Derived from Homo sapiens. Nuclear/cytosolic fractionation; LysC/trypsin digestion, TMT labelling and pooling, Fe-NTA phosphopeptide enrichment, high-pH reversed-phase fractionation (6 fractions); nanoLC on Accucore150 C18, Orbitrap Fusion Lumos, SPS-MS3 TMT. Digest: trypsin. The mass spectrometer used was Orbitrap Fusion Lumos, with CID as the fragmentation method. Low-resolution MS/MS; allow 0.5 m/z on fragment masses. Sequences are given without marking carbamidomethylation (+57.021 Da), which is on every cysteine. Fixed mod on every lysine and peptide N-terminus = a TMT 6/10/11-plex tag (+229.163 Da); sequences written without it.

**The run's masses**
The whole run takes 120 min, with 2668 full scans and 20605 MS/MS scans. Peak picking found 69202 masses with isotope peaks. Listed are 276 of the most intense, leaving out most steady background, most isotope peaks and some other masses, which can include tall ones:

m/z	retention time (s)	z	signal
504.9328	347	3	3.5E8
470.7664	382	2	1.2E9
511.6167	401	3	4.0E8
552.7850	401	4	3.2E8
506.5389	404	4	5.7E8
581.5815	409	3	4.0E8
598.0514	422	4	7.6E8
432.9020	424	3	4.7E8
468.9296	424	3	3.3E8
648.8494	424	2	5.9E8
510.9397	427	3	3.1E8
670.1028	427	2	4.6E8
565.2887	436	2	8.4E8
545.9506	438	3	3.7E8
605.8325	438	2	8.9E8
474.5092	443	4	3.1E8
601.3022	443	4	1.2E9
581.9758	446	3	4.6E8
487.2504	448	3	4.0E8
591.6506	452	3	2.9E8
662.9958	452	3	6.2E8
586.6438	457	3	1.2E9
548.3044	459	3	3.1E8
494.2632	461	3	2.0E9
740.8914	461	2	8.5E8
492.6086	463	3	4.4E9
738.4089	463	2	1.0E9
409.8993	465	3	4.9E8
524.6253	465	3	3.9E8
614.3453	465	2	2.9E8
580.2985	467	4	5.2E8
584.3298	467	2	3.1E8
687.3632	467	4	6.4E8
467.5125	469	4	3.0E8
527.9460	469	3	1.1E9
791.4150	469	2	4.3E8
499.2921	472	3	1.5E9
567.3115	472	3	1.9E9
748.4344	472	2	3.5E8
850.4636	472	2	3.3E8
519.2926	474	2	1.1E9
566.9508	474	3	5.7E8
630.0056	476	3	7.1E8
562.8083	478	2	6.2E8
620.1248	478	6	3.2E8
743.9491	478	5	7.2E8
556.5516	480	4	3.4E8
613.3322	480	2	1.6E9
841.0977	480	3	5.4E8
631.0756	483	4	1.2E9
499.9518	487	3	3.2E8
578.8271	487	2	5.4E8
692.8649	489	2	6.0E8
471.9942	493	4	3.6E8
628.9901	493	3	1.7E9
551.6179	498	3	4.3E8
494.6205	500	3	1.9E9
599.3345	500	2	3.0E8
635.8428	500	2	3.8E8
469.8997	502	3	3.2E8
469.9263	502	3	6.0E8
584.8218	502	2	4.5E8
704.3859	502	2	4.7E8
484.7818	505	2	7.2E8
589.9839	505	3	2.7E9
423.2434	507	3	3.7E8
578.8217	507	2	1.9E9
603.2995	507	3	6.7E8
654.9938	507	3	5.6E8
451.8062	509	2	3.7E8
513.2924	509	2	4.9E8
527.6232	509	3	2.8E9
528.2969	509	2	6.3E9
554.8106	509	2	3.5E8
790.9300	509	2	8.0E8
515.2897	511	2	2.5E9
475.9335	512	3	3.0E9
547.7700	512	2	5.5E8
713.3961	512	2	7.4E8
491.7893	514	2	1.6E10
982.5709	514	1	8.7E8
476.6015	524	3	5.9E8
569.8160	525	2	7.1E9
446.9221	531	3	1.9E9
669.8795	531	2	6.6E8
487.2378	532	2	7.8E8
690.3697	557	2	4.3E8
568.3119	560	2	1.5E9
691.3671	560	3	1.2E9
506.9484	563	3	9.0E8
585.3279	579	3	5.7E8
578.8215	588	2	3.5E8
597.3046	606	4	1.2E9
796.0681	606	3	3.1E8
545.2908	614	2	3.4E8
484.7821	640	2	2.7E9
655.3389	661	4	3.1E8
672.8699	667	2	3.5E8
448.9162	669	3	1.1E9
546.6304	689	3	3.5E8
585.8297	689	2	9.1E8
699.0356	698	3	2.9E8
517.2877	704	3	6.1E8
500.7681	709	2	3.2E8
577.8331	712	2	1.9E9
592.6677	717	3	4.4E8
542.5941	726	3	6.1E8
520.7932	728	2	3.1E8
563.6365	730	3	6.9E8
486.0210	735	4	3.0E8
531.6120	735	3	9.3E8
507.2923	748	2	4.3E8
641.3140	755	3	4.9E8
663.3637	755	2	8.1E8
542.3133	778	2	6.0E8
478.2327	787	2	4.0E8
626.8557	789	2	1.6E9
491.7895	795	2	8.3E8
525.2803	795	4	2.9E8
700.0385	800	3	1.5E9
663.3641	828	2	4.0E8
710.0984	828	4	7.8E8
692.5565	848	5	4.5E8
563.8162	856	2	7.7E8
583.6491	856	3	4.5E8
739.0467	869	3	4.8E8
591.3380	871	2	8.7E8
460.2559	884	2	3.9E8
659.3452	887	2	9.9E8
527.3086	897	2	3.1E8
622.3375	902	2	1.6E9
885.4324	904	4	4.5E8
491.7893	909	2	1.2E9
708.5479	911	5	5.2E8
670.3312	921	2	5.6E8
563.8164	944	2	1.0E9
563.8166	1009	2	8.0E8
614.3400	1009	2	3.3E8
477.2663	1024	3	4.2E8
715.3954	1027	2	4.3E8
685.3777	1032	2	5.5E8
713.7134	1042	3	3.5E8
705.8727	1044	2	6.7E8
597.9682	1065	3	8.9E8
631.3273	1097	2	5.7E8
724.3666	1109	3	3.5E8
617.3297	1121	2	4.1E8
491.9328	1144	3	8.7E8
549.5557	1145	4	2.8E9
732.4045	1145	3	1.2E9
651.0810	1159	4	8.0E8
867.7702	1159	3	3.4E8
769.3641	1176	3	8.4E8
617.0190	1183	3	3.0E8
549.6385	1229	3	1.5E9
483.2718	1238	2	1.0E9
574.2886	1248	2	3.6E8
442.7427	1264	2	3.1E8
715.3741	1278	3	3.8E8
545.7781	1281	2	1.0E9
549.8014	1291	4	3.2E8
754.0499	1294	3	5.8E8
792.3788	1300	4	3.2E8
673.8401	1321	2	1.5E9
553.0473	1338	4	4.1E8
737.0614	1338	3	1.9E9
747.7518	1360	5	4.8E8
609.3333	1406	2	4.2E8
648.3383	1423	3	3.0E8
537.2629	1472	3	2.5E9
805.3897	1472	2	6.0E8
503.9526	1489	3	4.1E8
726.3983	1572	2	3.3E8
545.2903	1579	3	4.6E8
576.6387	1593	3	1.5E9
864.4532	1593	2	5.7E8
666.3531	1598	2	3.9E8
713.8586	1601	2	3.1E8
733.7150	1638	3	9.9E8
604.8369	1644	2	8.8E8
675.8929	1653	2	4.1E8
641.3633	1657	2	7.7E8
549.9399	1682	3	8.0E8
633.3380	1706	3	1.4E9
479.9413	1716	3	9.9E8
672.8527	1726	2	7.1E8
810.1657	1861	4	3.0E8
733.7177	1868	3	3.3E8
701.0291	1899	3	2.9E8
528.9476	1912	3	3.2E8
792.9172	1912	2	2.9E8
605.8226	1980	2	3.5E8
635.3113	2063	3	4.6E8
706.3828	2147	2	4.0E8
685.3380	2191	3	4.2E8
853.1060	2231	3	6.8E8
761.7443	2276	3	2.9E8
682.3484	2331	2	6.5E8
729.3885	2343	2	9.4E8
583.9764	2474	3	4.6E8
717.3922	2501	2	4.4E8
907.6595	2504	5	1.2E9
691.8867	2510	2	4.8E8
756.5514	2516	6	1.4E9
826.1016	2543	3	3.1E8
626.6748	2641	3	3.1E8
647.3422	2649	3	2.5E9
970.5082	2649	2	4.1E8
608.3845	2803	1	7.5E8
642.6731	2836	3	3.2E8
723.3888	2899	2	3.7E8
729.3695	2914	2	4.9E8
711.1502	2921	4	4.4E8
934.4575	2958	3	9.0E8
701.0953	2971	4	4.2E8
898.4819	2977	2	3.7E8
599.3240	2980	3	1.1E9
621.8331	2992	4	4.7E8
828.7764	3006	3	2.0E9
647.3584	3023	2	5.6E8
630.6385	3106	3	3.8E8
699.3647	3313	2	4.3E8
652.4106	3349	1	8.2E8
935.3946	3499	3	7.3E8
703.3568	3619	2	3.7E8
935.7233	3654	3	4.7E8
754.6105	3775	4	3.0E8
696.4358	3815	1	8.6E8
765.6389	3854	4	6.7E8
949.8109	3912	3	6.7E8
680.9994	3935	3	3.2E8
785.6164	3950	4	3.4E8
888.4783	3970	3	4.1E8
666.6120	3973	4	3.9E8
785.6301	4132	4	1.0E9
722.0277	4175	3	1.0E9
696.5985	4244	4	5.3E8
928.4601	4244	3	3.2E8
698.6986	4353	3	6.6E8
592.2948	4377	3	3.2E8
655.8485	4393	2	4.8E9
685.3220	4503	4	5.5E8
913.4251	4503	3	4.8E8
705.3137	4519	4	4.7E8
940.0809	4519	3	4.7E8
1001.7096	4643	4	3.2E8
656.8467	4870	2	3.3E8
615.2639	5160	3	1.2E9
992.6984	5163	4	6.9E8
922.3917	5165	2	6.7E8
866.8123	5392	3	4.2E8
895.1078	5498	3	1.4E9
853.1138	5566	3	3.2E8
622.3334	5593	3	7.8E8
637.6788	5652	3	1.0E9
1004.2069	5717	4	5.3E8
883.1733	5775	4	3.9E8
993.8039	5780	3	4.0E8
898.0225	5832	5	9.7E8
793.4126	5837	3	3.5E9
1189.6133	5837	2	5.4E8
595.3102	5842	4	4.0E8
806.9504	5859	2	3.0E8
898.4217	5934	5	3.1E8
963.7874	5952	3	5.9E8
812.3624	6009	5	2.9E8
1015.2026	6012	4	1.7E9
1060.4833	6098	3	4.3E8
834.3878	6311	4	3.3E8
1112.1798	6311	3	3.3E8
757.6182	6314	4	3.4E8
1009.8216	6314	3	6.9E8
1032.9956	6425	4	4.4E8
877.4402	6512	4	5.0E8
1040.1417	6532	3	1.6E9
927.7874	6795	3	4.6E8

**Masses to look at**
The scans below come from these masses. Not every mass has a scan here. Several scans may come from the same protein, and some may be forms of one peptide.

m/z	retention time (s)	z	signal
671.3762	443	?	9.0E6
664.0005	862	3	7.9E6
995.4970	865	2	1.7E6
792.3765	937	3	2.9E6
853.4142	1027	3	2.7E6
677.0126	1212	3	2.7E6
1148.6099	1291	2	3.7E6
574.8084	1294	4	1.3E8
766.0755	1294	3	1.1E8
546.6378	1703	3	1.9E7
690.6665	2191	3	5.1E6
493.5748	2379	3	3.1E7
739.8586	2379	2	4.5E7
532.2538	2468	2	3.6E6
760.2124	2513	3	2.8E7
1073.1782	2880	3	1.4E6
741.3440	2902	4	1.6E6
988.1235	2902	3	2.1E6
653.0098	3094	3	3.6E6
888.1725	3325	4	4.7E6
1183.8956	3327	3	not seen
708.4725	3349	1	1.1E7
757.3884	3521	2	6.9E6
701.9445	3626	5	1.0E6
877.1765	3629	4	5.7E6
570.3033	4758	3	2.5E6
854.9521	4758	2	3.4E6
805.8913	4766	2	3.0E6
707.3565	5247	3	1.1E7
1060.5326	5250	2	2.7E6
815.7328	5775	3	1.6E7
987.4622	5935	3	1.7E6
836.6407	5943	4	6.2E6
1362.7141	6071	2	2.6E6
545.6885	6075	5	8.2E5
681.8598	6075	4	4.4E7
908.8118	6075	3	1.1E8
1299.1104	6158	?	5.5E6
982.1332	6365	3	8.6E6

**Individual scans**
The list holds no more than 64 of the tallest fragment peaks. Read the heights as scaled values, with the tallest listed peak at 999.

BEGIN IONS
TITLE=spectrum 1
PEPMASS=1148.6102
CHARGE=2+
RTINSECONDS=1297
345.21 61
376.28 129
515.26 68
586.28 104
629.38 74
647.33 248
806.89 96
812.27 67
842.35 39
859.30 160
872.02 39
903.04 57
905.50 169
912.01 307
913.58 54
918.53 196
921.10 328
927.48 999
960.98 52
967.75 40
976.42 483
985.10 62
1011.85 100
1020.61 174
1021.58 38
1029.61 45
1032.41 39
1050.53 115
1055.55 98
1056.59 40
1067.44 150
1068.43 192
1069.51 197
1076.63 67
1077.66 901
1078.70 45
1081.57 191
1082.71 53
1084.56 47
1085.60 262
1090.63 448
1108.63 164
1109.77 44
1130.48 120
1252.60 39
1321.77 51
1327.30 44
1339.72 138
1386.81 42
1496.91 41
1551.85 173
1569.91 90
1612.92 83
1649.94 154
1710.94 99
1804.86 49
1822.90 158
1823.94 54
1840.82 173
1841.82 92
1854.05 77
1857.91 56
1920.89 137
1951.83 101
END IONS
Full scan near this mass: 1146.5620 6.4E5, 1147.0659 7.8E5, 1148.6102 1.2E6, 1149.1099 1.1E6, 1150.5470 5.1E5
Leading candidate: DGLAPEKTS[+79.9663]PDRDK
Probability correct: 0.90
Close rivals: DGLAPEKT[+79.9663]SPDRDK, 0.10
Localization is not certain.
Labelled peaks under the best match: 345.21 [b1]; 376.28 [y1]; 515.26 [b3]; 586.28 [b4]; 629.38 [y3-H2O]; 647.33 [y3]; 806.89 [y10-H3PO4²⁺]; 812.27 [b6]; 859.30 [y5]; 912.01 [b13-H3PO4²⁺]; 927.48 [y13-H3PO4²⁺]; 960.98 [b13²⁺]; 976.42 [y13²⁺]; 1029.61 [y7-H3PO4]; 1252.60 [b8-H2O]; 1339.72 [b9-H3PO4]; 1386.81 [y8-H3PO4]; 1551.85 [b11-H3PO4]; 1612.92 [y10-H3PO4]; 1649.94 [b11]; 1710.94 [y10]; 1822.90 [b13-H3PO4]; 1823.94 [b13-H3PO4 isotope]; 1854.05 [y13-H3PO4]; 1920.89 [b13]; 1951.83 [y13]

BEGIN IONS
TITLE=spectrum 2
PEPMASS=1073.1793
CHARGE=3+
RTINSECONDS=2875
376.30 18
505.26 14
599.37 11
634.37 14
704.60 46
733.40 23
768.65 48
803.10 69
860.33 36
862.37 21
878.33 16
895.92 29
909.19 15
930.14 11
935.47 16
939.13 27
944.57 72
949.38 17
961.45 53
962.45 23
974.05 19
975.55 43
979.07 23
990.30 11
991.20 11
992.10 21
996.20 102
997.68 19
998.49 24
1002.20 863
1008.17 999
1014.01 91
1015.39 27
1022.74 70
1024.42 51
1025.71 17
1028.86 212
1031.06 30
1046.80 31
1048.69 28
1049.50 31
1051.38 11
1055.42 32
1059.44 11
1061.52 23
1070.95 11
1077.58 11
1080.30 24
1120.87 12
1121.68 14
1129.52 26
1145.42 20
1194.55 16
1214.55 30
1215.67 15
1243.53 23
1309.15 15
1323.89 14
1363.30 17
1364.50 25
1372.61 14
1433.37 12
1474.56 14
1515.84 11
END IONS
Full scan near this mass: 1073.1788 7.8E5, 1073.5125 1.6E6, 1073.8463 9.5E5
Leading candidate: FSSQQAATKQS[+79.9663]NASS[+79.9663]DVEVEEK
Probability correct: 0.55
Close rivals: FSSQQAATKQS[+79.9663]NAS[+79.9663]SDVEVEEK, 0.30
Localization is not certain.
Labelled peaks under the best match: 704.60 [b9²⁺]; 733.40 [y4]; 768.65 [b10²⁺]; 803.10 [b11-H3PO4²⁺]; 862.37 [y5]; 895.92 [b13-H3PO4²⁺]; 939.13 [b14-H3PO4²⁺]; 961.45 [y6]; 962.45 [y6 isotope]; 979.07 [b14-H2O²⁺]; 1022.74 [b15-H3PO4²⁺]; 1080.30 [b16-H3PO4²⁺]

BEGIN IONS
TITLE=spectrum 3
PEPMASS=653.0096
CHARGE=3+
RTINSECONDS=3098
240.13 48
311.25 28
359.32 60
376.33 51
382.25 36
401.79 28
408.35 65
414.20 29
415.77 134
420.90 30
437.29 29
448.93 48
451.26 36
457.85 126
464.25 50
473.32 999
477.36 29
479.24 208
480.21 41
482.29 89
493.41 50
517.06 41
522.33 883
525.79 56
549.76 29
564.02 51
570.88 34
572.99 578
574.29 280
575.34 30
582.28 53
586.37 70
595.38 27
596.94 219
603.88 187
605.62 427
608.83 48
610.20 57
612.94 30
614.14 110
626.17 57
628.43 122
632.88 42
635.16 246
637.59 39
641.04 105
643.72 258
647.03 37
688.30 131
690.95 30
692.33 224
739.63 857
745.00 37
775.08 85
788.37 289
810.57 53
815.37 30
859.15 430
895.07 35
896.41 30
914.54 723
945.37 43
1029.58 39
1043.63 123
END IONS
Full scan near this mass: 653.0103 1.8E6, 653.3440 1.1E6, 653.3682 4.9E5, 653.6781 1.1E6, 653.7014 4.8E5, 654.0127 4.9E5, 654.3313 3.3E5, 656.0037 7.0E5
Leading candidate: VRYS[+79.9663]LDPENPTK
Probability correct: 0.99
Close rivals: none found
Labelled peaks: 376.33 [y1]; 415.77 [b5-H3PO4²⁺]; 457.85 [y6²⁺]; 473.32 [b6-H3PO4²⁺]; 477.36 [y2]; 522.33 [b6²⁺]; 570.88 [b7²⁺]; 574.29 [y3]; 575.34 [y3 isotope]; 586.37 [b8-H3PO4²⁺]; 635.16 [b8²⁺]; 643.72 [b9-H3PO4²⁺]; 688.30 [y4]; 692.33 [b9²⁺ or b10-H3PO4²⁺]; 815.37 [b4]; 914.54 [y6]; 1029.58 [y7]; 1043.63 [b6]

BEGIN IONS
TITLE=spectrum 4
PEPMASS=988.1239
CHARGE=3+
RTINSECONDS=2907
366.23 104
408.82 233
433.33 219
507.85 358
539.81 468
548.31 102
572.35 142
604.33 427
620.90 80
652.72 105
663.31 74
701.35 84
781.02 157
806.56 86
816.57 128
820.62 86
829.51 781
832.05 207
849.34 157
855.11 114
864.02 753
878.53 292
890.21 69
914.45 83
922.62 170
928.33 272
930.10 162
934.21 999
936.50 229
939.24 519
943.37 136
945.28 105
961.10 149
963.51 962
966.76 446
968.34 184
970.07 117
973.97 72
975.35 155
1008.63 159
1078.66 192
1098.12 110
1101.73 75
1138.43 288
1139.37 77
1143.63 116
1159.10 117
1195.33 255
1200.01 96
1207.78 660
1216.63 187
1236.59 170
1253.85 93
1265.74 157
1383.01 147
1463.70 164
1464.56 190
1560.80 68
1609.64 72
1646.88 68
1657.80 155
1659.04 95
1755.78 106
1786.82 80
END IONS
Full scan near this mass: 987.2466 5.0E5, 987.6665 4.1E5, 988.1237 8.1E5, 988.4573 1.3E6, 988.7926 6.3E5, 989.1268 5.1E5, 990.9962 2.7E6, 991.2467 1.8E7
Leading candidate: KNDM[+15.9949]DEPPPLDYGS[+79.9663]GEDDGK
Probability correct: 0.99
Close rivals: none found
Labelled peaks: 408.82 [b3²⁺]; 433.33 [y2]; 539.81 [b5²⁺]; 548.31 [y3]; 604.33 [b6²⁺]; 663.31 [y4]; 701.35 [b2 or b8²⁺]; 781.02 [y13-H3PO4²⁺]; 806.56 [b10²⁺]; 816.57 [b3]; 829.51 [y14-H3PO4²⁺ or y13²⁺]; 849.34 [y6]; 855.11 [b11-H2O²⁺]; 864.02 [b11²⁺]; 878.53 [y14²⁺]; 934.21 [y15-H2O²⁺]; 936.50 [b12-H2O²⁺]; 943.37 [y15²⁺]; 963.51 [b4]; 973.97 [b13²⁺]; 1008.63 [b14-H3PO4²⁺]; 1078.66 [b5]; 1101.73 [b16-H3PO4²⁺]; 1138.43 [y9-H3PO4]; 1139.37 [y9-H3PO4 isotope]; 1159.10 [b17-H3PO4²⁺]; 1207.78 [b6]; 1216.63 [b18-H3PO4²⁺]; 1236.59 [y9]; 1265.74 [b18²⁺]; 1463.70 [y12-H3PO4]; 1464.56 [y11]; 1560.80 [y13-H3PO4]; 1657.80 [y14-H3PO4]; 1755.78 [y14]; 1786.82 [y15-H3PO4]

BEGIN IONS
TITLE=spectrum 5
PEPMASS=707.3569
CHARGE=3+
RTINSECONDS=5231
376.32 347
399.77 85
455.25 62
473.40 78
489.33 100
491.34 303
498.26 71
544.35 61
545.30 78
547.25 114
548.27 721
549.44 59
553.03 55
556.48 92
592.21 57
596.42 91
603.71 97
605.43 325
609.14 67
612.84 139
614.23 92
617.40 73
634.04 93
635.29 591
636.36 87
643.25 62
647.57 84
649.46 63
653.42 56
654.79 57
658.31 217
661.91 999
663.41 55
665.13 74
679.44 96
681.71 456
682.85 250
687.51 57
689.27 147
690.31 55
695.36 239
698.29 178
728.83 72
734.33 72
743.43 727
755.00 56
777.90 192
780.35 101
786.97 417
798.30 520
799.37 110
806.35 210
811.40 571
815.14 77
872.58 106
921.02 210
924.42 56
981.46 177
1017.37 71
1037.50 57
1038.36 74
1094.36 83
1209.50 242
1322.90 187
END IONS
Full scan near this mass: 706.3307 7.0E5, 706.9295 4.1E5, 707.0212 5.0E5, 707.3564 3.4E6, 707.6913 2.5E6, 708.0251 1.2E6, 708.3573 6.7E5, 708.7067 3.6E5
Leading candidate: TLTS[+79.9663]PGDLDIYSGDK
Probability correct: 0.95
Close rivals: none found
Labelled peaks: 376.32 [y1]; 399.77 [y5²⁺]; 473.40 [y2-H2O]; 491.34 [y2 or b7²⁺]; 545.30 [b3]; 548.27 [y3]; 549.44 [y3 isotope]; 556.48 [b9-H3PO4²⁺]; 596.42 [b9-H2O²⁺]; 605.43 [b9²⁺]; 612.84 [b10-H3PO4²⁺]; 614.23 [b4-H3PO4]; 617.40 [y4-H2O]; 635.29 [y4]; 636.36 [y4 isotope]; 661.91 [b10²⁺]; 734.33 [b11-H2O²⁺]; 743.43 [b11²⁺]; 777.90 [b12-H2O²⁺]; 780.35 [y5-H2O]; 786.97 [b12²⁺]; 798.30 [y5]; 799.37 [y5 isotope]; 806.35 [b13-H2O²⁺]; 981.46 [b7]; 1094.36 [b8]; 1209.50 [b9]

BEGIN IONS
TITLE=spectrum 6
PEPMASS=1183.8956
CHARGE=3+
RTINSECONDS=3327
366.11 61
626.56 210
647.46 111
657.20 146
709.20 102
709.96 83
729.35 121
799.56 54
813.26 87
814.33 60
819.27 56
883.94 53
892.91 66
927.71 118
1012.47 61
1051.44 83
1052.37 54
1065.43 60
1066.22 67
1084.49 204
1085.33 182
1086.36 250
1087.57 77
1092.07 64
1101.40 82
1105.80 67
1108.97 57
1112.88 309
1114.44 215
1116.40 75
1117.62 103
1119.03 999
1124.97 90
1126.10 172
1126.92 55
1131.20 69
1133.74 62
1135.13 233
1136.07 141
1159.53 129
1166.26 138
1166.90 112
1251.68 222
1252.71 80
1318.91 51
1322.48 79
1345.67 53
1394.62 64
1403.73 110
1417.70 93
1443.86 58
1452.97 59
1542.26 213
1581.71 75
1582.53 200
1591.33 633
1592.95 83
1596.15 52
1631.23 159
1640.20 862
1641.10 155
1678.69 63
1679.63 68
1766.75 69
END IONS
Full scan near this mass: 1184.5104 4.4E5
Leading candidate: AAKPGPAEAPS[+79.9663]PTASPSGDAS[+79.9663]PPATAPYDPR
Probability correct: 0.65
Close rivals: AAKPGPAEAPS[+79.9663]PTAS[+79.9663]PSGDASPPATAPYDPR, 0.10; AAKPGPAEAPSPTAS[+79.9663]PSGDAS[+79.9663]PPATAPYDPR, 0.10
Localization is not certain.
Labelled peaks under the best match: 626.56 [b9²⁺ or y11²⁺]; 647.46 [y5]; 709.20 [b11-H3PO4²⁺]; 729.35 [b3]; 819.27 [y7]; 892.91 [b14²⁺]; 927.71 [b15-H2O²⁺]; 1051.44 [b7 or y30-H3PO4³⁺]; 1065.43 [b19-H3PO4²⁺]; 1084.49 [y10]; 1101.40 [y21²⁺ or b20-H3PO4²⁺]; 1114.44 [b19²⁺]; 1251.68 [b9 or y11]; 1322.48 [y12]; 1417.70 [b11-H3PO4]; 1581.71 [y15]; 1582.53 [b28²⁺]; 1631.23 [b29-NH3²⁺ or b29-H2O²⁺]; 1640.20 [b29²⁺]; 1678.69 [y16]; 1679.63 [y16 isotope]; 1766.75 [b14-H2O]

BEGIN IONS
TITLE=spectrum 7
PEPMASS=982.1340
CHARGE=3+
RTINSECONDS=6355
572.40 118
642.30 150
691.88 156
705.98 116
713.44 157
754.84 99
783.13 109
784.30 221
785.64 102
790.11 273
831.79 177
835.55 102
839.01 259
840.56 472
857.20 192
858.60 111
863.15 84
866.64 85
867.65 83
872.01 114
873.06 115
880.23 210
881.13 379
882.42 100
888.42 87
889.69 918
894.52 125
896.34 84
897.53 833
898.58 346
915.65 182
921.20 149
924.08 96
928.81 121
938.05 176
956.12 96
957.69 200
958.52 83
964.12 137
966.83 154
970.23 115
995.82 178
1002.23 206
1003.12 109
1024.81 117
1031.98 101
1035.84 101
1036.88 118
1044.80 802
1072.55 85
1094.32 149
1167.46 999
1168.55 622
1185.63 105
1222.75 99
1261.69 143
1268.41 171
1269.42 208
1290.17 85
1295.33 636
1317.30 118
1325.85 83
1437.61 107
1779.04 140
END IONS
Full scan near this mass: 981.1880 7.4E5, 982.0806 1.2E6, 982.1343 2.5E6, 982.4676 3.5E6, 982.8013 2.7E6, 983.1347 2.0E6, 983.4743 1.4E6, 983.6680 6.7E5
Leading candidate: IVTVAAISQDS[+79.9663]NPATPNVSTNMEEF
Probability correct: 0.65
Close rivals: IVTVAAIS[+79.9663]QDSNPATPNVSTNMEEF, 0.25
Localization is not certain.
Labelled peaks under the best match: 642.30 [b4]; 705.98 [b12-H3PO4²⁺]; 713.44 [b5]; 754.84 [b12²⁺ or b13-H3PO4²⁺]; 784.30 [b6]; 790.11 [b14-H3PO4²⁺]; 839.01 [b14²⁺]; 840.56 [b15-H3PO4²⁺]; 857.20 [y7]; 889.69 [b15²⁺]; 897.53 [b7]; 898.58 [b7 isotope]; 938.05 [b16²⁺]; 1044.80 [b18²⁺]; 1167.46 [y10]; 1168.55 [y10 isotope]; 1268.41 [y11]; 1325.85 [b23²⁺]

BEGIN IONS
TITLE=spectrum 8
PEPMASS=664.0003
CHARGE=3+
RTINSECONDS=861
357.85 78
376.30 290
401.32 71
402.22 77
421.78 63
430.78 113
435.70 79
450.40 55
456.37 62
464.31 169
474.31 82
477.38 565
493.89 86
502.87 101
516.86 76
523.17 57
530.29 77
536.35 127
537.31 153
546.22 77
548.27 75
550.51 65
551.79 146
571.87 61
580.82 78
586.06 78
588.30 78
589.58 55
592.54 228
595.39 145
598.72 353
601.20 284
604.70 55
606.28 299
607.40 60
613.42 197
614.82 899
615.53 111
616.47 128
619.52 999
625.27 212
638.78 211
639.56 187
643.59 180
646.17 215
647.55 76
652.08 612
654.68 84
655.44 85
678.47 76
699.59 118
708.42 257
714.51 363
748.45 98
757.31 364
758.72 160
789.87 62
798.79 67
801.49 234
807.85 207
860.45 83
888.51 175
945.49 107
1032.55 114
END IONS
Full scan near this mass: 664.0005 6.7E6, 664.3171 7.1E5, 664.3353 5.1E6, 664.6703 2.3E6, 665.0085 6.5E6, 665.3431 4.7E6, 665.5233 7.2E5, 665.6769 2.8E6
Leading candidate: TAQALSSGSGS[+79.9663]QETK
Probability correct: 0.90
Close rivals: TAQALSSGS[+79.9663]GSQETK, 0.10
Localization is not certain.
Labelled peaks under the best match: 376.30 [y1]; 430.78 [y6-H3PO4²⁺]; 464.31 [b8-H2O²⁺]; 474.31 [y7-H3PO4²⁺]; 477.38 [y2]; 502.87 [y8-H3PO4²⁺]; 516.86 [b9²⁺]; 523.17 [y7²⁺]; 530.29 [b3]; 536.35 [b10-H2O²⁺]; 546.22 [y9-H3PO4²⁺]; 551.79 [y8²⁺]; 588.30 [y3-H2O]; 595.39 [y9²⁺]; 606.28 [y3]; 607.40 [y3 isotope]; 638.78 [y10²⁺]; 708.42 [b13-H3PO4²⁺]; 714.51 [b5]; 748.45 [b13-H2O²⁺]; 757.31 [b13²⁺]; 801.49 [b6]; 807.85 [b14²⁺]; 860.45 [y6-H3PO4]; 888.51 [b7]; 945.49 [b8]; 1032.55 [b9]

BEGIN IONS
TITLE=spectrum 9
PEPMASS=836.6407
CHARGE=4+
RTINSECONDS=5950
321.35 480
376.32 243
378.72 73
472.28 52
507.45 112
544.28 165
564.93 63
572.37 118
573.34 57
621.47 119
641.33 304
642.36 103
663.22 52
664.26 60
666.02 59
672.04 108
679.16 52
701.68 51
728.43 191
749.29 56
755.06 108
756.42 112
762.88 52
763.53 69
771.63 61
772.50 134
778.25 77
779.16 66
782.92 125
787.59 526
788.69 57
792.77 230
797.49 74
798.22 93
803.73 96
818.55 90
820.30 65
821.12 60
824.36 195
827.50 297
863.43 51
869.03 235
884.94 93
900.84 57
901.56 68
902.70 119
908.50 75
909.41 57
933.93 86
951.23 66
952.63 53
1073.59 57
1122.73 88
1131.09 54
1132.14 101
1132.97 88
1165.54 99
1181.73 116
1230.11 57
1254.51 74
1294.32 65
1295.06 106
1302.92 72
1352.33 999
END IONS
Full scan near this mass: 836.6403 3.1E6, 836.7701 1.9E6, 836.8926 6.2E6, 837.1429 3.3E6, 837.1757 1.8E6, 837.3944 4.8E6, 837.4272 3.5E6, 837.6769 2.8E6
Leading candidate: KVDVIDLTIES[+79.9663]S[+79.9663]S[+79.9663]DEEEDPPAK
Probability correct: 0.95
Close rivals: none found
Labelled peaks: 321.35 [y4²⁺]; 376.32 [y1]; 378.72 [y5²⁺]; 507.45 [b5²⁺]; 544.28 [y3]; 564.93 [b6²⁺]; 572.37 [y8²⁺]; 621.47 [b7²⁺]; 641.33 [y4]; 642.36 [y4 isotope]; 664.26 [y10-H3PO4²⁺]; 672.04 [b8²⁺]; 728.43 [b9²⁺]; 756.42 [y5]; 827.50 [b11-H3PO4²⁺]; 952.63 [y14-H3PO4²⁺]; 1165.54 [b15²⁺]; 1230.11 [b16²⁺]; 1295.06 [b17²⁺]; 1302.92 [b18-H3PO4²⁺]; 1352.33 [b18²⁺]

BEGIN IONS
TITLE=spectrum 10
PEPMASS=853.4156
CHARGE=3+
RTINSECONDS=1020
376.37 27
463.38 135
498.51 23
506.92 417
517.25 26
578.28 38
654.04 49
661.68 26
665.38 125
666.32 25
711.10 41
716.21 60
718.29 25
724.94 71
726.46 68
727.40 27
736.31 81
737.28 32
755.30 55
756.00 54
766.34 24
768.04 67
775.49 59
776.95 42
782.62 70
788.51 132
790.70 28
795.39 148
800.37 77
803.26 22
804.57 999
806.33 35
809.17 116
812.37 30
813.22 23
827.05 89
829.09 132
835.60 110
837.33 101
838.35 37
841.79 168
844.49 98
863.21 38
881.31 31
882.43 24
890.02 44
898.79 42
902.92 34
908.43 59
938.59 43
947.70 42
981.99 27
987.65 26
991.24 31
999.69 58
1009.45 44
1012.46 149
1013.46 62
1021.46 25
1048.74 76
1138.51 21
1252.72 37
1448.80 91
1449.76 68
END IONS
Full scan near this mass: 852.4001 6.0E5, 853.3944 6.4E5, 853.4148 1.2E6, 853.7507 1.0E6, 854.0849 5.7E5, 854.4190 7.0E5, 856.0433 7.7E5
Leading candidate: MRPNSNT[+79.9663]PVNETATASDSK
Probability correct: 0.90
Close rivals: MRPNS[+79.9663]NTPVNETATASDSK, 0.05
Localization is not certain.
Labelled peaks under the best match: 376.37 [y1]; 463.38 [y2]; 506.92 [b7-H3PO4²⁺]; 517.25 [b2]; 578.28 [y3]; 654.04 [b9²⁺]; 665.38 [y4]; 666.32 [y4 isotope]; 724.94 [y12²⁺]; 726.46 [b11-H3PO4²⁺]; 736.31 [y5]; 737.28 [y5 isotope]; 775.49 [b11²⁺]; 776.95 [b12-H3PO4²⁺]; 812.37 [b13-H3PO4²⁺]; 837.33 [y6]; 838.35 [y6 isotope]; 863.21 [b14-H3PO4²⁺]; 898.79 [b15-H3PO4²⁺]; 908.43 [y7]; 947.70 [b15²⁺]; 999.69 [b17-H3PO4²⁺]; 1009.45 [y8]; 1012.46 [b7-H3PO4 or y17-H2O²⁺]; 1021.46 [y17²⁺]; 1048.74 [b17²⁺]; 1138.51 [y9]; 1252.72 [y10]; 1448.80 [y12]; 1449.76 [y12 isotope]

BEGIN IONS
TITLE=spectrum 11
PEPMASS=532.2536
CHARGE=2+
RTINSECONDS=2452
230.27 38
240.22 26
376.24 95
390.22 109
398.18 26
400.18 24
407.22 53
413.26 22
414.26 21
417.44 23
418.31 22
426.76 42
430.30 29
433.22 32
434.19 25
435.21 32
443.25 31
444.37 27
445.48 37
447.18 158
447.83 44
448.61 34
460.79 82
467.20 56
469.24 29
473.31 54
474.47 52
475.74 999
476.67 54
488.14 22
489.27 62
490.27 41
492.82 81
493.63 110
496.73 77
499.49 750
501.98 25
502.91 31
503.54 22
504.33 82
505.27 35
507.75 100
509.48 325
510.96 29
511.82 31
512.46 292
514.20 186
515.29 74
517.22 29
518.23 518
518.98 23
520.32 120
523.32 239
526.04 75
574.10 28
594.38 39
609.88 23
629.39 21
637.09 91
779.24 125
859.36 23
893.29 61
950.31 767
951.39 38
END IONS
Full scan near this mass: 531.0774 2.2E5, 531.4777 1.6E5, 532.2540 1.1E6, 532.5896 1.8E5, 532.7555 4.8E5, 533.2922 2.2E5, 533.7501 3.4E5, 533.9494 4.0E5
Leading candidate: unidentified

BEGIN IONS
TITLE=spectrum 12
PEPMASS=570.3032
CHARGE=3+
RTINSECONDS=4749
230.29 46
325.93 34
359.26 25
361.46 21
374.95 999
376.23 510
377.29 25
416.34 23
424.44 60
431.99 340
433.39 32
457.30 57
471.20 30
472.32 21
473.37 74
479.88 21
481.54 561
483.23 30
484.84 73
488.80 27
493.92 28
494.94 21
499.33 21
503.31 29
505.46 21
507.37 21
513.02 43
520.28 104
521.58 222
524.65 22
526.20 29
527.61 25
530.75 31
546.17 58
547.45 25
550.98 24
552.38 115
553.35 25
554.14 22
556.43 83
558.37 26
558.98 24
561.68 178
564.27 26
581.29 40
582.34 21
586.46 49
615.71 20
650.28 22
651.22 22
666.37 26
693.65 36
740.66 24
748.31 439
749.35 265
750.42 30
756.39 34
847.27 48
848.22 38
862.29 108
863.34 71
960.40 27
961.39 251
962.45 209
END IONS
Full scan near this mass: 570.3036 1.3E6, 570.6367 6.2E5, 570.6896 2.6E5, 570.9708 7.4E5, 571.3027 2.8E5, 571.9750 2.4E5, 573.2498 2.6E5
Leading candidate: NQNYLVPS[+79.9663]PVLR
Probability correct: 0.99
Close rivals: none found
Labelled peaks: 374.95 [y6²⁺]; 431.99 [y8-H3PO4²⁺ or b5²⁺]; 481.54 [b6²⁺]; 650.28 [y6-H3PO4]; 651.22 [y5]; 748.31 [y6]; 847.27 [y7]; 862.29 [b5]; 863.34 [b5 isotope]; 960.40 [y8]; 961.39 [b6]

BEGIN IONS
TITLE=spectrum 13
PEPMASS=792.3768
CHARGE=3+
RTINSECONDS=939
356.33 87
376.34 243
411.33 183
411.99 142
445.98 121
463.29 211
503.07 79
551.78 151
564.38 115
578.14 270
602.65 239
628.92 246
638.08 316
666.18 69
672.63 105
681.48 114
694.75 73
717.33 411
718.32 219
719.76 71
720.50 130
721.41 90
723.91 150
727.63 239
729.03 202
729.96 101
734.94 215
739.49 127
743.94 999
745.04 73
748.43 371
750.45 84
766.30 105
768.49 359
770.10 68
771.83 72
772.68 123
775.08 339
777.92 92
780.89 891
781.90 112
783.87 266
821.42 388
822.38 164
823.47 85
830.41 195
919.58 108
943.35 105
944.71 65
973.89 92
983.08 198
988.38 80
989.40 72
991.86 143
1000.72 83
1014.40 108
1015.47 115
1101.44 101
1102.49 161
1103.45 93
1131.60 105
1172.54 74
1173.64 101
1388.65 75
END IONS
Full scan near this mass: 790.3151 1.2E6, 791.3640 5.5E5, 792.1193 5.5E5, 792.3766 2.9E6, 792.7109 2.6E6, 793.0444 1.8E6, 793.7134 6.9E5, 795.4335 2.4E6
Leading candidate: TSPTTPEASATNS[+79.9663]PCTSK
Probability correct: 0.98
Close rivals: none found
Labelled peaks: 376.34 [y1]; 411.33 [y5²⁺]; 463.29 [y2]; 503.07 [y7-H3PO4²⁺]; 551.78 [b9²⁺ or y7²⁺]; 564.38 [y3]; 638.08 [y9²⁺]; 681.48 [y10²⁺]; 694.75 [b12²⁺]; 729.03 [b13-H3PO4²⁺]; 780.89 [y13-H3PO4²⁺]; 821.42 [y5]; 822.38 [y5 isotope]; 943.35 [b7]; 988.38 [y6]; 1000.72 [b17²⁺]; 1101.44 [b9]; 1102.49 [y7]; 1103.45 [y7 isotope]; 1172.54 [b10]

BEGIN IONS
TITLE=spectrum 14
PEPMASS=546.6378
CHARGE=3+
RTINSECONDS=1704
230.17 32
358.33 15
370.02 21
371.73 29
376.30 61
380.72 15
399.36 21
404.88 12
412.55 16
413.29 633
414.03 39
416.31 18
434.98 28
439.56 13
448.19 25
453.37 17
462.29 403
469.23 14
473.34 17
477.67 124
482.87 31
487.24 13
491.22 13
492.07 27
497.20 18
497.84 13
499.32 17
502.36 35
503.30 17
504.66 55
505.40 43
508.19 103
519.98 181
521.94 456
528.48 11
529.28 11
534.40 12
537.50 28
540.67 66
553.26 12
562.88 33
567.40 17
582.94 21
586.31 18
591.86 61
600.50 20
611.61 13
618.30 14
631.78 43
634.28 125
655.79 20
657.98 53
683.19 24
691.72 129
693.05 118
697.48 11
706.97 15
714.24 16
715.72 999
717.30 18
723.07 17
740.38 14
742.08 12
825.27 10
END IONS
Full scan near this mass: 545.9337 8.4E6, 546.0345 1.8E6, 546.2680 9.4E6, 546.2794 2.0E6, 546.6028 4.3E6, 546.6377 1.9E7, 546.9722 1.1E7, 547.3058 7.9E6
Leading candidate: GEGIRT[+79.9663]PLEK
Probability correct: 0.99
Close rivals: none found
Labelled peaks: 371.73 [b5²⁺]; 376.30 [y1]; 413.29 [b6-H3PO4²⁺]; 462.29 [b6²⁺]; 477.67 [y6-H3PO4²⁺]; 505.40 [y2]; 562.88 [y8-H3PO4²⁺]; 582.94 [b9-H3PO4²⁺]; 600.50 [y3-H2O]; 631.78 [b9²⁺]; 715.72 [y4]

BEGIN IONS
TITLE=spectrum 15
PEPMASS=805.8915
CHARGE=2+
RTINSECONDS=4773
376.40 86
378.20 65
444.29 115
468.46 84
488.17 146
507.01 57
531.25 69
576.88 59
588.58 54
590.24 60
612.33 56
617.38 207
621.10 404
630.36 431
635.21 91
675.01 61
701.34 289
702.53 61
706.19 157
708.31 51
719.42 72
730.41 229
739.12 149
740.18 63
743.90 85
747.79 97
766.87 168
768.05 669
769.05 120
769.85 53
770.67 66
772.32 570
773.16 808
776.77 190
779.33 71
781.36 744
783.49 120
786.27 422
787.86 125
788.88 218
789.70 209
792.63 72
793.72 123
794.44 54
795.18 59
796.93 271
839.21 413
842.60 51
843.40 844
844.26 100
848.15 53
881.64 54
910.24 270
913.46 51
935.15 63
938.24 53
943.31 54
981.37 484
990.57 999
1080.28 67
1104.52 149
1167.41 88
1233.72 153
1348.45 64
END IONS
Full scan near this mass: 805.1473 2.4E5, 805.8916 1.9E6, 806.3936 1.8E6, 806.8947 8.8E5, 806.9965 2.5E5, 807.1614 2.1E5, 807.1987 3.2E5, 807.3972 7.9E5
Leading candidate: TLSVAAAFNEDED
Probability correct: 0.99
Close rivals: none found
Labelled peaks: 444.29 [b2]; 507.01 [y4]; 531.25 [b3]; 612.33 [b4-H2O]; 621.10 [y5]; 630.36 [b4]; 701.34 [b5]; 702.53 [b5 isotope]; 768.05 [y6]; 769.05 [y6 isotope]; 772.32 [b6]; 796.93 [p-H2O²⁺]; 839.21 [y7]; 843.40 [b7]; 844.26 [b7 isotope]; 910.24 [y8]; 981.37 [y9]; 990.57 [b8]; 1080.28 [y10]; 1104.52 [b9]; 1167.41 [y11]; 1233.72 [b10]; 1348.45 [b11]

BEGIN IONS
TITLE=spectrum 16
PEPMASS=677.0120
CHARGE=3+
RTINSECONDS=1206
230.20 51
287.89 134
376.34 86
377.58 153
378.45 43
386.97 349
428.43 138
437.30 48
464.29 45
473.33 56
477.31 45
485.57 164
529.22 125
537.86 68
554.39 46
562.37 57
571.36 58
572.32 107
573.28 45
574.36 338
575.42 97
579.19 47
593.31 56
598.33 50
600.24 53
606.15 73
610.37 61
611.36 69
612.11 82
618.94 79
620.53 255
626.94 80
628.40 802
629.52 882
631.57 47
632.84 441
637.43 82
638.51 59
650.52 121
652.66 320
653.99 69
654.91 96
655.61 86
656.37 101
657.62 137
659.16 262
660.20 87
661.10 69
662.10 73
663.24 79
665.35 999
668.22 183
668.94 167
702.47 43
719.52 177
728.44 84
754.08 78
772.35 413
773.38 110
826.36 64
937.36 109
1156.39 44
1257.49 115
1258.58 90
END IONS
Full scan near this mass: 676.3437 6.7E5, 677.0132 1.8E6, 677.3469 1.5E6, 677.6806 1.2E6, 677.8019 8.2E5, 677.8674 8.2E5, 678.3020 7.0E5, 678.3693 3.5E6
Leading candidate: SVSS[+79.9663]PTSSNTPTPTK
Probability correct: 0.50
Close rivals: SVS[+79.9663]SPTSSNTPTPTK, 0.25; S[+79.9663]VSSPTSSNTPTPTK, 0.10; SVSSPT[+79.9663]SSNTPTPTK, 0.05
Localization is not certain.
Labelled peaks under the best match: 287.89 [y3²⁺]; 376.34 [y1]; 386.97 [y5²⁺]; 437.30 [y6²⁺]; 477.31 [y2]; 537.86 [y8²⁺]; 572.32 [b4-H3PO4 or y9-H2O²⁺]; 574.36 [y3]; 575.42 [y3 isotope]; 629.52 [b10²⁺]; 668.94 [b11-H2O²⁺]; 719.52 [b12-H2O²⁺]; 728.44 [b12²⁺]; 772.35 [y5]; 773.38 [y5 isotope]; 937.36 [b7-H2O]; 1156.39 [b9]; 1257.49 [b10]; 1258.58 [b10 isotope]

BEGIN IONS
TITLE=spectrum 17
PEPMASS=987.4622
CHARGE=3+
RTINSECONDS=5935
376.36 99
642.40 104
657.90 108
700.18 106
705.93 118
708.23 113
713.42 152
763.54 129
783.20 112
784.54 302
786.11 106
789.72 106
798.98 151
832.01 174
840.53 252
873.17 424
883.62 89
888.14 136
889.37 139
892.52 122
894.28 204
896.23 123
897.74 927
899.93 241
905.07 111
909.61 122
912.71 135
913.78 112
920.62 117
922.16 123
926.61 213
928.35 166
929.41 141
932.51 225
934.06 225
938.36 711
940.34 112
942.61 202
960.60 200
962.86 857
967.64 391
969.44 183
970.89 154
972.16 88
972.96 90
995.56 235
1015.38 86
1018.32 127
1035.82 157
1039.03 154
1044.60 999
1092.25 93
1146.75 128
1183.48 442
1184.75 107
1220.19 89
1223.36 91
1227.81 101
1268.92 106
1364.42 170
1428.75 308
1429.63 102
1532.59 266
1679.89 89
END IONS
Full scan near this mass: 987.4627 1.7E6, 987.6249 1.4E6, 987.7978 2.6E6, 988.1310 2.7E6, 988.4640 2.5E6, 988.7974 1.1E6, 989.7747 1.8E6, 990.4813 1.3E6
Leading candidate: IVTVAAISQDSNPAT[+79.9663]PNVSTNM[+15.9949]EEF
Probability correct: 0.90
Close rivals: none found
Labelled peaks: 642.40 [b4]; 705.93 [b12-H2O²⁺]; 713.42 [b5]; 763.54 [b13²⁺]; 784.54 [b6]; 798.98 [b14²⁺]; 840.53 [b15-H3PO4²⁺]; 873.17 [y7]; 889.37 [b15²⁺ or b16-H3PO4²⁺]; 897.74 [b7]; 938.36 [b16²⁺]; 1039.03 [b19-H3PO4²⁺]; 1044.60 [b18²⁺]; 1146.75 [b21-H3PO4²⁺]; 1183.48 [y10]; 1220.19 [b22-H3PO4²⁺]; 1227.81 [b10]; 1364.42 [y11]; 1428.75 [b12]; 1429.63 [b12 isotope]; 1532.59 [y13]; 1679.89 [b15-H3PO4]

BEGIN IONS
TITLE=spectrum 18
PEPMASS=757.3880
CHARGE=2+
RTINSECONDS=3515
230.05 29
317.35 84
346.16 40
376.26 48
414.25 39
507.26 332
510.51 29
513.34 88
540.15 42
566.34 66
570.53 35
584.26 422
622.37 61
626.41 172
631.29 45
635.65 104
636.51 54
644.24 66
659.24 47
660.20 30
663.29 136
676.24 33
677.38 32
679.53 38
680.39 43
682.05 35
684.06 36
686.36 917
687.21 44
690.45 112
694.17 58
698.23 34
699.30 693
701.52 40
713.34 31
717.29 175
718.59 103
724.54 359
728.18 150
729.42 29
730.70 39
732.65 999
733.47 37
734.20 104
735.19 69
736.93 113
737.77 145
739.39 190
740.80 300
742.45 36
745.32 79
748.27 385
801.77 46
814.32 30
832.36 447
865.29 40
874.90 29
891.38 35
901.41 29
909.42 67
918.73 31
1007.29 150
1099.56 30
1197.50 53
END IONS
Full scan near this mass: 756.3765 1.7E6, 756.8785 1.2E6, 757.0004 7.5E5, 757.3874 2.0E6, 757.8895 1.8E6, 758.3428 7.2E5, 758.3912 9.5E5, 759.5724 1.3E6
Leading candidate: none found

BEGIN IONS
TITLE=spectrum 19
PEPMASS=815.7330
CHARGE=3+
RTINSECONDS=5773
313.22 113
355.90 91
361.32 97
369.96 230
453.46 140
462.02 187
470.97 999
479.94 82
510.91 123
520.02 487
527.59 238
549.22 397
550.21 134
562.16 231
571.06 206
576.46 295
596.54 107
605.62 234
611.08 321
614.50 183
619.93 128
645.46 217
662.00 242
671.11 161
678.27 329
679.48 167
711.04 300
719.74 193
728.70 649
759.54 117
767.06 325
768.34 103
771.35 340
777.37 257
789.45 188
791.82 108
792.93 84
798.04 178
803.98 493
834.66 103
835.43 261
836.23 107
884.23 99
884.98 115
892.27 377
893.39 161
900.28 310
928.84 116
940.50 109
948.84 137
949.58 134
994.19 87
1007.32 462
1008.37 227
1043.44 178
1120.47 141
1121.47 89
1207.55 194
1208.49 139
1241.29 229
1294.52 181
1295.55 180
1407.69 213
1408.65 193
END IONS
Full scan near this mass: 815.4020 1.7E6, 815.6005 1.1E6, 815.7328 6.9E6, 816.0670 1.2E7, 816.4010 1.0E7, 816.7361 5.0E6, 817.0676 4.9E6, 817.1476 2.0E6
Leading candidate: VRAS[+79.9663]LSDLSSLDDVEGMSVR
Probability correct: 0.95
Close rivals: none found
Labelled peaks: 313.22 [b4-H3PO4²⁺]; 369.96 [b5-H3PO4²⁺]; 470.97 [b7-H3PO4²⁺]; 520.02 [b7²⁺]; 549.22 [y5]; 550.21 [y5 isotope]; 571.06 [b9-H3PO4²⁺]; 576.46 [b8²⁺]; 614.50 [b10-H3PO4²⁺]; 619.93 [b9²⁺]; 671.11 [b11-H3PO4²⁺]; 678.27 [y6]; 711.04 [b11-H2O²⁺]; 719.74 [b11²⁺]; 728.70 [b12-H3PO4²⁺]; 768.34 [b12-H2O²⁺]; 777.37 [y7]; 892.27 [y8]; 893.39 [y8 isotope]; 900.28 [b15-H3PO4²⁺]; 940.50 [b7-H3PO4]; 948.84 [b15²⁺]; 994.19 [b17-H3PO4²⁺]; 1007.32 [y9]; 1008.37 [y9 isotope]; 1043.44 [b17²⁺]; 1120.47 [y10]; 1121.47 [y10 isotope]; 1207.55 [y11]; 1208.49 [y11 isotope]; 1294.52 [y12]; 1295.55 [y12 isotope]; 1407.69 [y13]; 1408.65 [y13 isotope]

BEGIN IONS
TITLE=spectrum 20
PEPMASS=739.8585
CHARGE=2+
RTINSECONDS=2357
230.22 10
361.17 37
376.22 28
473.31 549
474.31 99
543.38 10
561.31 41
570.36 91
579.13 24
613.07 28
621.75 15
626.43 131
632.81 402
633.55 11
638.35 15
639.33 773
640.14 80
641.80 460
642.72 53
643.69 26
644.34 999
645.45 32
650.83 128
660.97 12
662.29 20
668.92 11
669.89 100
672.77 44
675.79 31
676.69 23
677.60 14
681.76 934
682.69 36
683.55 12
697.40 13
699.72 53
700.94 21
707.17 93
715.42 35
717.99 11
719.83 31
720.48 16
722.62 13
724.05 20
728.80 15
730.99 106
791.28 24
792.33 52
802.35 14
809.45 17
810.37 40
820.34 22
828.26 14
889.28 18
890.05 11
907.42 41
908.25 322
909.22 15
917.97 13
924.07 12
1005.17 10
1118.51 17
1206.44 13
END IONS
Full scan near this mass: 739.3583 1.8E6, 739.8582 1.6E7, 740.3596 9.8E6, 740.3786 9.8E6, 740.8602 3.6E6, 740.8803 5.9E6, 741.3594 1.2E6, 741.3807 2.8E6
Leading candidate: MIST[+79.9663]PS[+79.9663]PK
Probability correct: 0.98
Close rivals: none found
Labelled peaks: 361.17 [b1]; 376.22 [y1]; 473.31 [y2]; 474.31 [b2]; 561.31 [b3]; 639.33 [y4-H3PO4]; 640.14 [y4-H3PO4 isotope]; 644.34 [b4-H3PO4]; 645.45 [b4-H3PO4 isotope]; 730.99 [p-H2O²⁺]; 820.34 [y5-H3PO4]; 907.42 [y6-H3PO4]; 908.25 [b6-H3PO4]; 909.22 [b6-H3PO4 isotope]

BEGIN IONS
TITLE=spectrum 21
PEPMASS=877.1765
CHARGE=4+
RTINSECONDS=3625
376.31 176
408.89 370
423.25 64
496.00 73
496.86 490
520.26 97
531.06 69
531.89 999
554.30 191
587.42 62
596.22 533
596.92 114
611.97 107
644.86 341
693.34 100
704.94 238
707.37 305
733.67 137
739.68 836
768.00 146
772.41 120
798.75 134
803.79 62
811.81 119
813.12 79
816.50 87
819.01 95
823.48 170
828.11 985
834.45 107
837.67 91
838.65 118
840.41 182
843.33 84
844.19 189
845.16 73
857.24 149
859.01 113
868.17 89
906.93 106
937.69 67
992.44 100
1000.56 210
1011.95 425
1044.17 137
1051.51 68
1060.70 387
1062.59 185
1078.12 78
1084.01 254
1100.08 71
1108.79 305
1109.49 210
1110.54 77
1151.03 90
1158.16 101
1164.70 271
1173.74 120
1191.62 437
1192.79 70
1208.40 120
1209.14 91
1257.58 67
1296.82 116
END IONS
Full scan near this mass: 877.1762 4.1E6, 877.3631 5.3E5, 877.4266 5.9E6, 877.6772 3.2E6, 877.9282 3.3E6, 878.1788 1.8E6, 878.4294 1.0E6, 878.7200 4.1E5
Relative to scan 4, this peptide measures about 543.33 Da heavier. Shared peaks include that scan's b3 and b3²⁺. Moved by the same mass, divided by the ion's charge: that scan's b10²⁺ to 1078.12 (b15²⁺ here).
Leading candidate: KNDMDEPPPLDYGS[+79.9663]GEDDGKSDK
Probability correct: 0.99
Close rivals: none found
Labelled peaks: 376.31 [y1]; 408.89 [b3²⁺]; 496.86 [y5²⁺]; 531.89 [b5²⁺]; 554.30 [y6²⁺]; 587.42 [b1]; 596.22 [b6²⁺]; 611.97 [y7²⁺]; 644.86 [b7²⁺]; 693.34 [b8²⁺]; 704.94 [y9²⁺]; 816.50 [b3]; 906.93 [y13-H3PO4²⁺]; 937.69 [b12²⁺]; 992.44 [y5]; 1000.56 [b14-H3PO4²⁺]; 1060.70 [y16-H3PO4²⁺ or y15²⁺]; 1062.59 [b5]; 1078.12 [b15²⁺]; 1109.49 [y16²⁺ or y17-H3PO4²⁺]; 1151.03 [b17-H3PO4²⁺]; 1158.16 [y17²⁺]; 1173.74 [y18-H3PO4²⁺ or b6-H2O]; 1191.62 [b6]; 1192.79 [b6 isotope]; 1257.58 [b18²⁺]; 1296.82 [y20-H3PO4²⁺]

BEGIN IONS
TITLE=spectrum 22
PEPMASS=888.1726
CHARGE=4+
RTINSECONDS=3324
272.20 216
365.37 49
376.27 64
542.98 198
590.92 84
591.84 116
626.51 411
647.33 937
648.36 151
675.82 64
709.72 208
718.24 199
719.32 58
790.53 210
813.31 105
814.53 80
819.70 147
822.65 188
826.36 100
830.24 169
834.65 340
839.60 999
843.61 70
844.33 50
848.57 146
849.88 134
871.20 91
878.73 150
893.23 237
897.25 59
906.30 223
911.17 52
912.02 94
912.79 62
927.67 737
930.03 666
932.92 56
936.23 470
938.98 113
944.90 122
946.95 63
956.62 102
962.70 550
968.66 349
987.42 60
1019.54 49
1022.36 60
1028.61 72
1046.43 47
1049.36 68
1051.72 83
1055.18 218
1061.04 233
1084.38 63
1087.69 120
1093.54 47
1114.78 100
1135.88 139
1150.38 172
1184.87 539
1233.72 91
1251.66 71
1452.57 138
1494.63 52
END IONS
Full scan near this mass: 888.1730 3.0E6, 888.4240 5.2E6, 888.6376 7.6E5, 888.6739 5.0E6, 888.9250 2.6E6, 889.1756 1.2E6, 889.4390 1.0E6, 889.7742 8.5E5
Leading candidate: AAKPGPAEAPS[+79.9663]PTAS[+79.9663]PSGDASPPATAPYDPR
Probability correct: 0.30
Close rivals: AAKPGPAEAPS[+79.9663]PTASPSGDAS[+79.9663]PPATAPYDPR, 0.30; AAKPGPAEAPS[+79.9663]PT[+79.9663]ASPSGDASPPATAPYDPR, 0.20; AAKPGPAEAPS[+79.9663]PTASPS[+79.9663]GDASPPATAPYDPR, 0.10
Localization is not certain.
Labelled peaks under the best match: 272.20 [y2]; 365.37 [b3²⁺]; 542.98 [y10²⁺]; 590.92 [b8²⁺]; 626.51 [b9²⁺]; 647.33 [y5]; 648.36 [y5 isotope]; 709.72 [b11-H3PO4²⁺]; 718.24 [y6]; 719.32 [y6 isotope]; 826.36 [b4]; 834.65 [y17-H3PO4²⁺]; 844.33 [b14-H3PO4²⁺]; 893.23 [b14²⁺]; 927.67 [b15-H3PO4²⁺]; 962.70 [b6-H2O]; 987.42 [y9]; 1019.54 [b17-H3PO4²⁺]; 1051.72 [b7]; 1084.38 [y10]; 1150.38 [y22²⁺]; 1184.87 [b21-H3PO4²⁺]; 1233.72 [b21²⁺ or b9-H2O]; 1251.66 [b9]; 1452.57 [b26²⁺]

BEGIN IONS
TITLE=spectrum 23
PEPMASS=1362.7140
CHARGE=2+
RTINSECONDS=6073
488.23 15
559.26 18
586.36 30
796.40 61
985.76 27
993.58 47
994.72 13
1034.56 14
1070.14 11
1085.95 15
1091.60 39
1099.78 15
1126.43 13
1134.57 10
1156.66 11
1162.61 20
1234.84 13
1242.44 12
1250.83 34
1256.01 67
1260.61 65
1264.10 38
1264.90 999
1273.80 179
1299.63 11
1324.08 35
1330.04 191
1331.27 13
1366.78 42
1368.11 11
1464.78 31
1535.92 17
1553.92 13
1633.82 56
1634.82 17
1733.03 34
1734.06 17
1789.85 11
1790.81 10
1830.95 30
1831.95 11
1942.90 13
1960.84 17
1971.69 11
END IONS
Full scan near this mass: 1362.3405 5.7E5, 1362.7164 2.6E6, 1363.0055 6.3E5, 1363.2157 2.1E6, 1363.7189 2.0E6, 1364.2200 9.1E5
Leading candidate: EEAPAS[+79.9663]PLRPLYPQIS[+79.9663]PLK
Probability correct: 0.99
Close rivals: none found
Labelled peaks: 488.23 [b2]; 559.26 [b3]; 586.36 [y3]; 796.40 [b6-H3PO4]; 993.58 [y7-H3PO4]; 994.72 [y7-H3PO4 isotope]; 1091.60 [y7]; 1156.66 [y8-H3PO4]; 1162.61 [b9-H3PO4]; 1260.61 [b9]; 1366.78 [y10-H3PO4]; 1464.78 [y10]; 1535.92 [b12-H3PO4]; 1633.82 [b12]; 1634.82 [b12 isotope]; 1733.03 [y13-H3PO4]

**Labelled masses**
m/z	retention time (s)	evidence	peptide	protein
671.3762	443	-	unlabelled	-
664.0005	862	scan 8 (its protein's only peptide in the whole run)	TAQALSSGSGS[+79.9663]QETK (site uncertain)	OXSR1 (rests on one peptide)
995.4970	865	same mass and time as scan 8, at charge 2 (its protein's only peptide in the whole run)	TAQALSSGSGS[+79.9663]QETK (site uncertain)	OXSR1 (rests on one peptide)
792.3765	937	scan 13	TSPTTPEASATNS[+79.9663]PCTSK	CHD3
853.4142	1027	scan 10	MRPNSNT[+79.9663]PVNETATASDSK (site uncertain)	ZNF609
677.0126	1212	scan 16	SVSS[+79.9663]PTSSNTPTPTK (site uncertain)	SPECC1
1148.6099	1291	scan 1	DGLAPEKTS[+79.9663]PDRDK (site uncertain)	RSRC2
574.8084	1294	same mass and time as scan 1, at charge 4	DGLAPEKTS[+79.9663]PDRDK (site uncertain)	RSRC2
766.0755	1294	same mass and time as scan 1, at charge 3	DGLAPEKTS[+79.9663]PDRDK (site uncertain)	RSRC2
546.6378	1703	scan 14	GEGIRT[+79.9663]PLEK	CHD3
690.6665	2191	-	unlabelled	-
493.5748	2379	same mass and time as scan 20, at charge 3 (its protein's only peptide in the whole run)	MIST[+79.9663]PS[+79.9663]PK	NCBP3 (rests on one peptide)
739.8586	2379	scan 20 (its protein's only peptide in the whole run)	MIST[+79.9663]PS[+79.9663]PK	NCBP3 (rests on one peptide)
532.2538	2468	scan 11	unlabelled	-
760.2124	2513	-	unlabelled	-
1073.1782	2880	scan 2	FSSQQAATKQS[+79.9663]NASS[+79.9663]DVEVEEK (site uncertain)	PSIP1
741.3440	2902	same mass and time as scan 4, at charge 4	KNDM[+15.9949]DEPPPLDYGS[+79.9663]GEDDGK	CHD3
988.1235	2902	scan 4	KNDM[+15.9949]DEPPPLDYGS[+79.9663]GEDDGK	CHD3
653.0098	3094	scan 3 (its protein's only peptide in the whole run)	VRYS[+79.9663]LDPENPTK	RPL17 (rests on one peptide)
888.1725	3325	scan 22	AAKPGPAEAPS[+79.9663]PTAS[+79.9663]PSGDASPPATAPYDPR (site uncertain)	ZC3H4
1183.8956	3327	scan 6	AAKPGPAEAPS[+79.9663]PTASPSGDAS[+79.9663]PPATAPYDPR (site uncertain)	ZC3H4
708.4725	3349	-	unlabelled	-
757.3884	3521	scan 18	unlabelled	-
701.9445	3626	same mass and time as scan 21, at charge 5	KNDMDEPPPLDYGS[+79.9663]GEDDGKSDK	CHD3
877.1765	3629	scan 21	KNDMDEPPPLDYGS[+79.9663]GEDDGKSDK	CHD3
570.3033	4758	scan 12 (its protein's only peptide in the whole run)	NQNYLVPS[+79.9663]PVLR	ZNF639 (rests on one peptide)
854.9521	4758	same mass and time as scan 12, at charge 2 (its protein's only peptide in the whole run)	NQNYLVPS[+79.9663]PVLR	ZNF639 (rests on one peptide)
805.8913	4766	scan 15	TLSVAAAFNEDED	PCNP
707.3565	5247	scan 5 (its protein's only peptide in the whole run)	TLTS[+79.9663]PGDLDIYSGDK	CCDC138 (rests on one peptide)
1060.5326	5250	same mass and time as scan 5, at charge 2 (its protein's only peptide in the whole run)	TLTS[+79.9663]PGDLDIYSGDK	CCDC138 (rests on one peptide)
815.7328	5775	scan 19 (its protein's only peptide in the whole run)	VRAS[+79.9663]LSDLSSLDDVEGMSVR	RNF34 (rests on one peptide)
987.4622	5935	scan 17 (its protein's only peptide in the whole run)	IVTVAAISQDSNPAT[+79.9663]PNVSTNM[+15.9949]EEF	SP4 (rests on one peptide)
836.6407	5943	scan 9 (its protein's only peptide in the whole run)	KVDVIDLTIES[+79.9663]S[+79.9663]S[+79.9663]DEEEDPPAK	PIAS2 (rests on one peptide)
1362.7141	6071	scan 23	EEAPAS[+79.9663]PLRPLYPQIS[+79.9663]PLK	FOXK1
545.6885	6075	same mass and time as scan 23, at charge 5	EEAPAS[+79.9663]PLRPLYPQIS[+79.9663]PLK	FOXK1
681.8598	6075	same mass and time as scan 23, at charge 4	EEAPAS[+79.9663]PLRPLYPQIS[+79.9663]PLK	FOXK1
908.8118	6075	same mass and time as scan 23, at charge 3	EEAPAS[+79.9663]PLRPLYPQIS[+79.9663]PLK	FOXK1
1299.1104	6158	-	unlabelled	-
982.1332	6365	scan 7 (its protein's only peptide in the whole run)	IVTVAAISQDS[+79.9663]NPATPNVSTNMEEF (site uncertain)	SP4 (rests on one peptide)

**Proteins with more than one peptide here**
- Scans 4, 13, 14 and 21: 4 peptides of Chromodomain-helicase-DNA-binding protein 3 (CHD3, Q12873). These scans cover residues 584-606, 1537-1554 and 1564-1573 of its 2000 residues.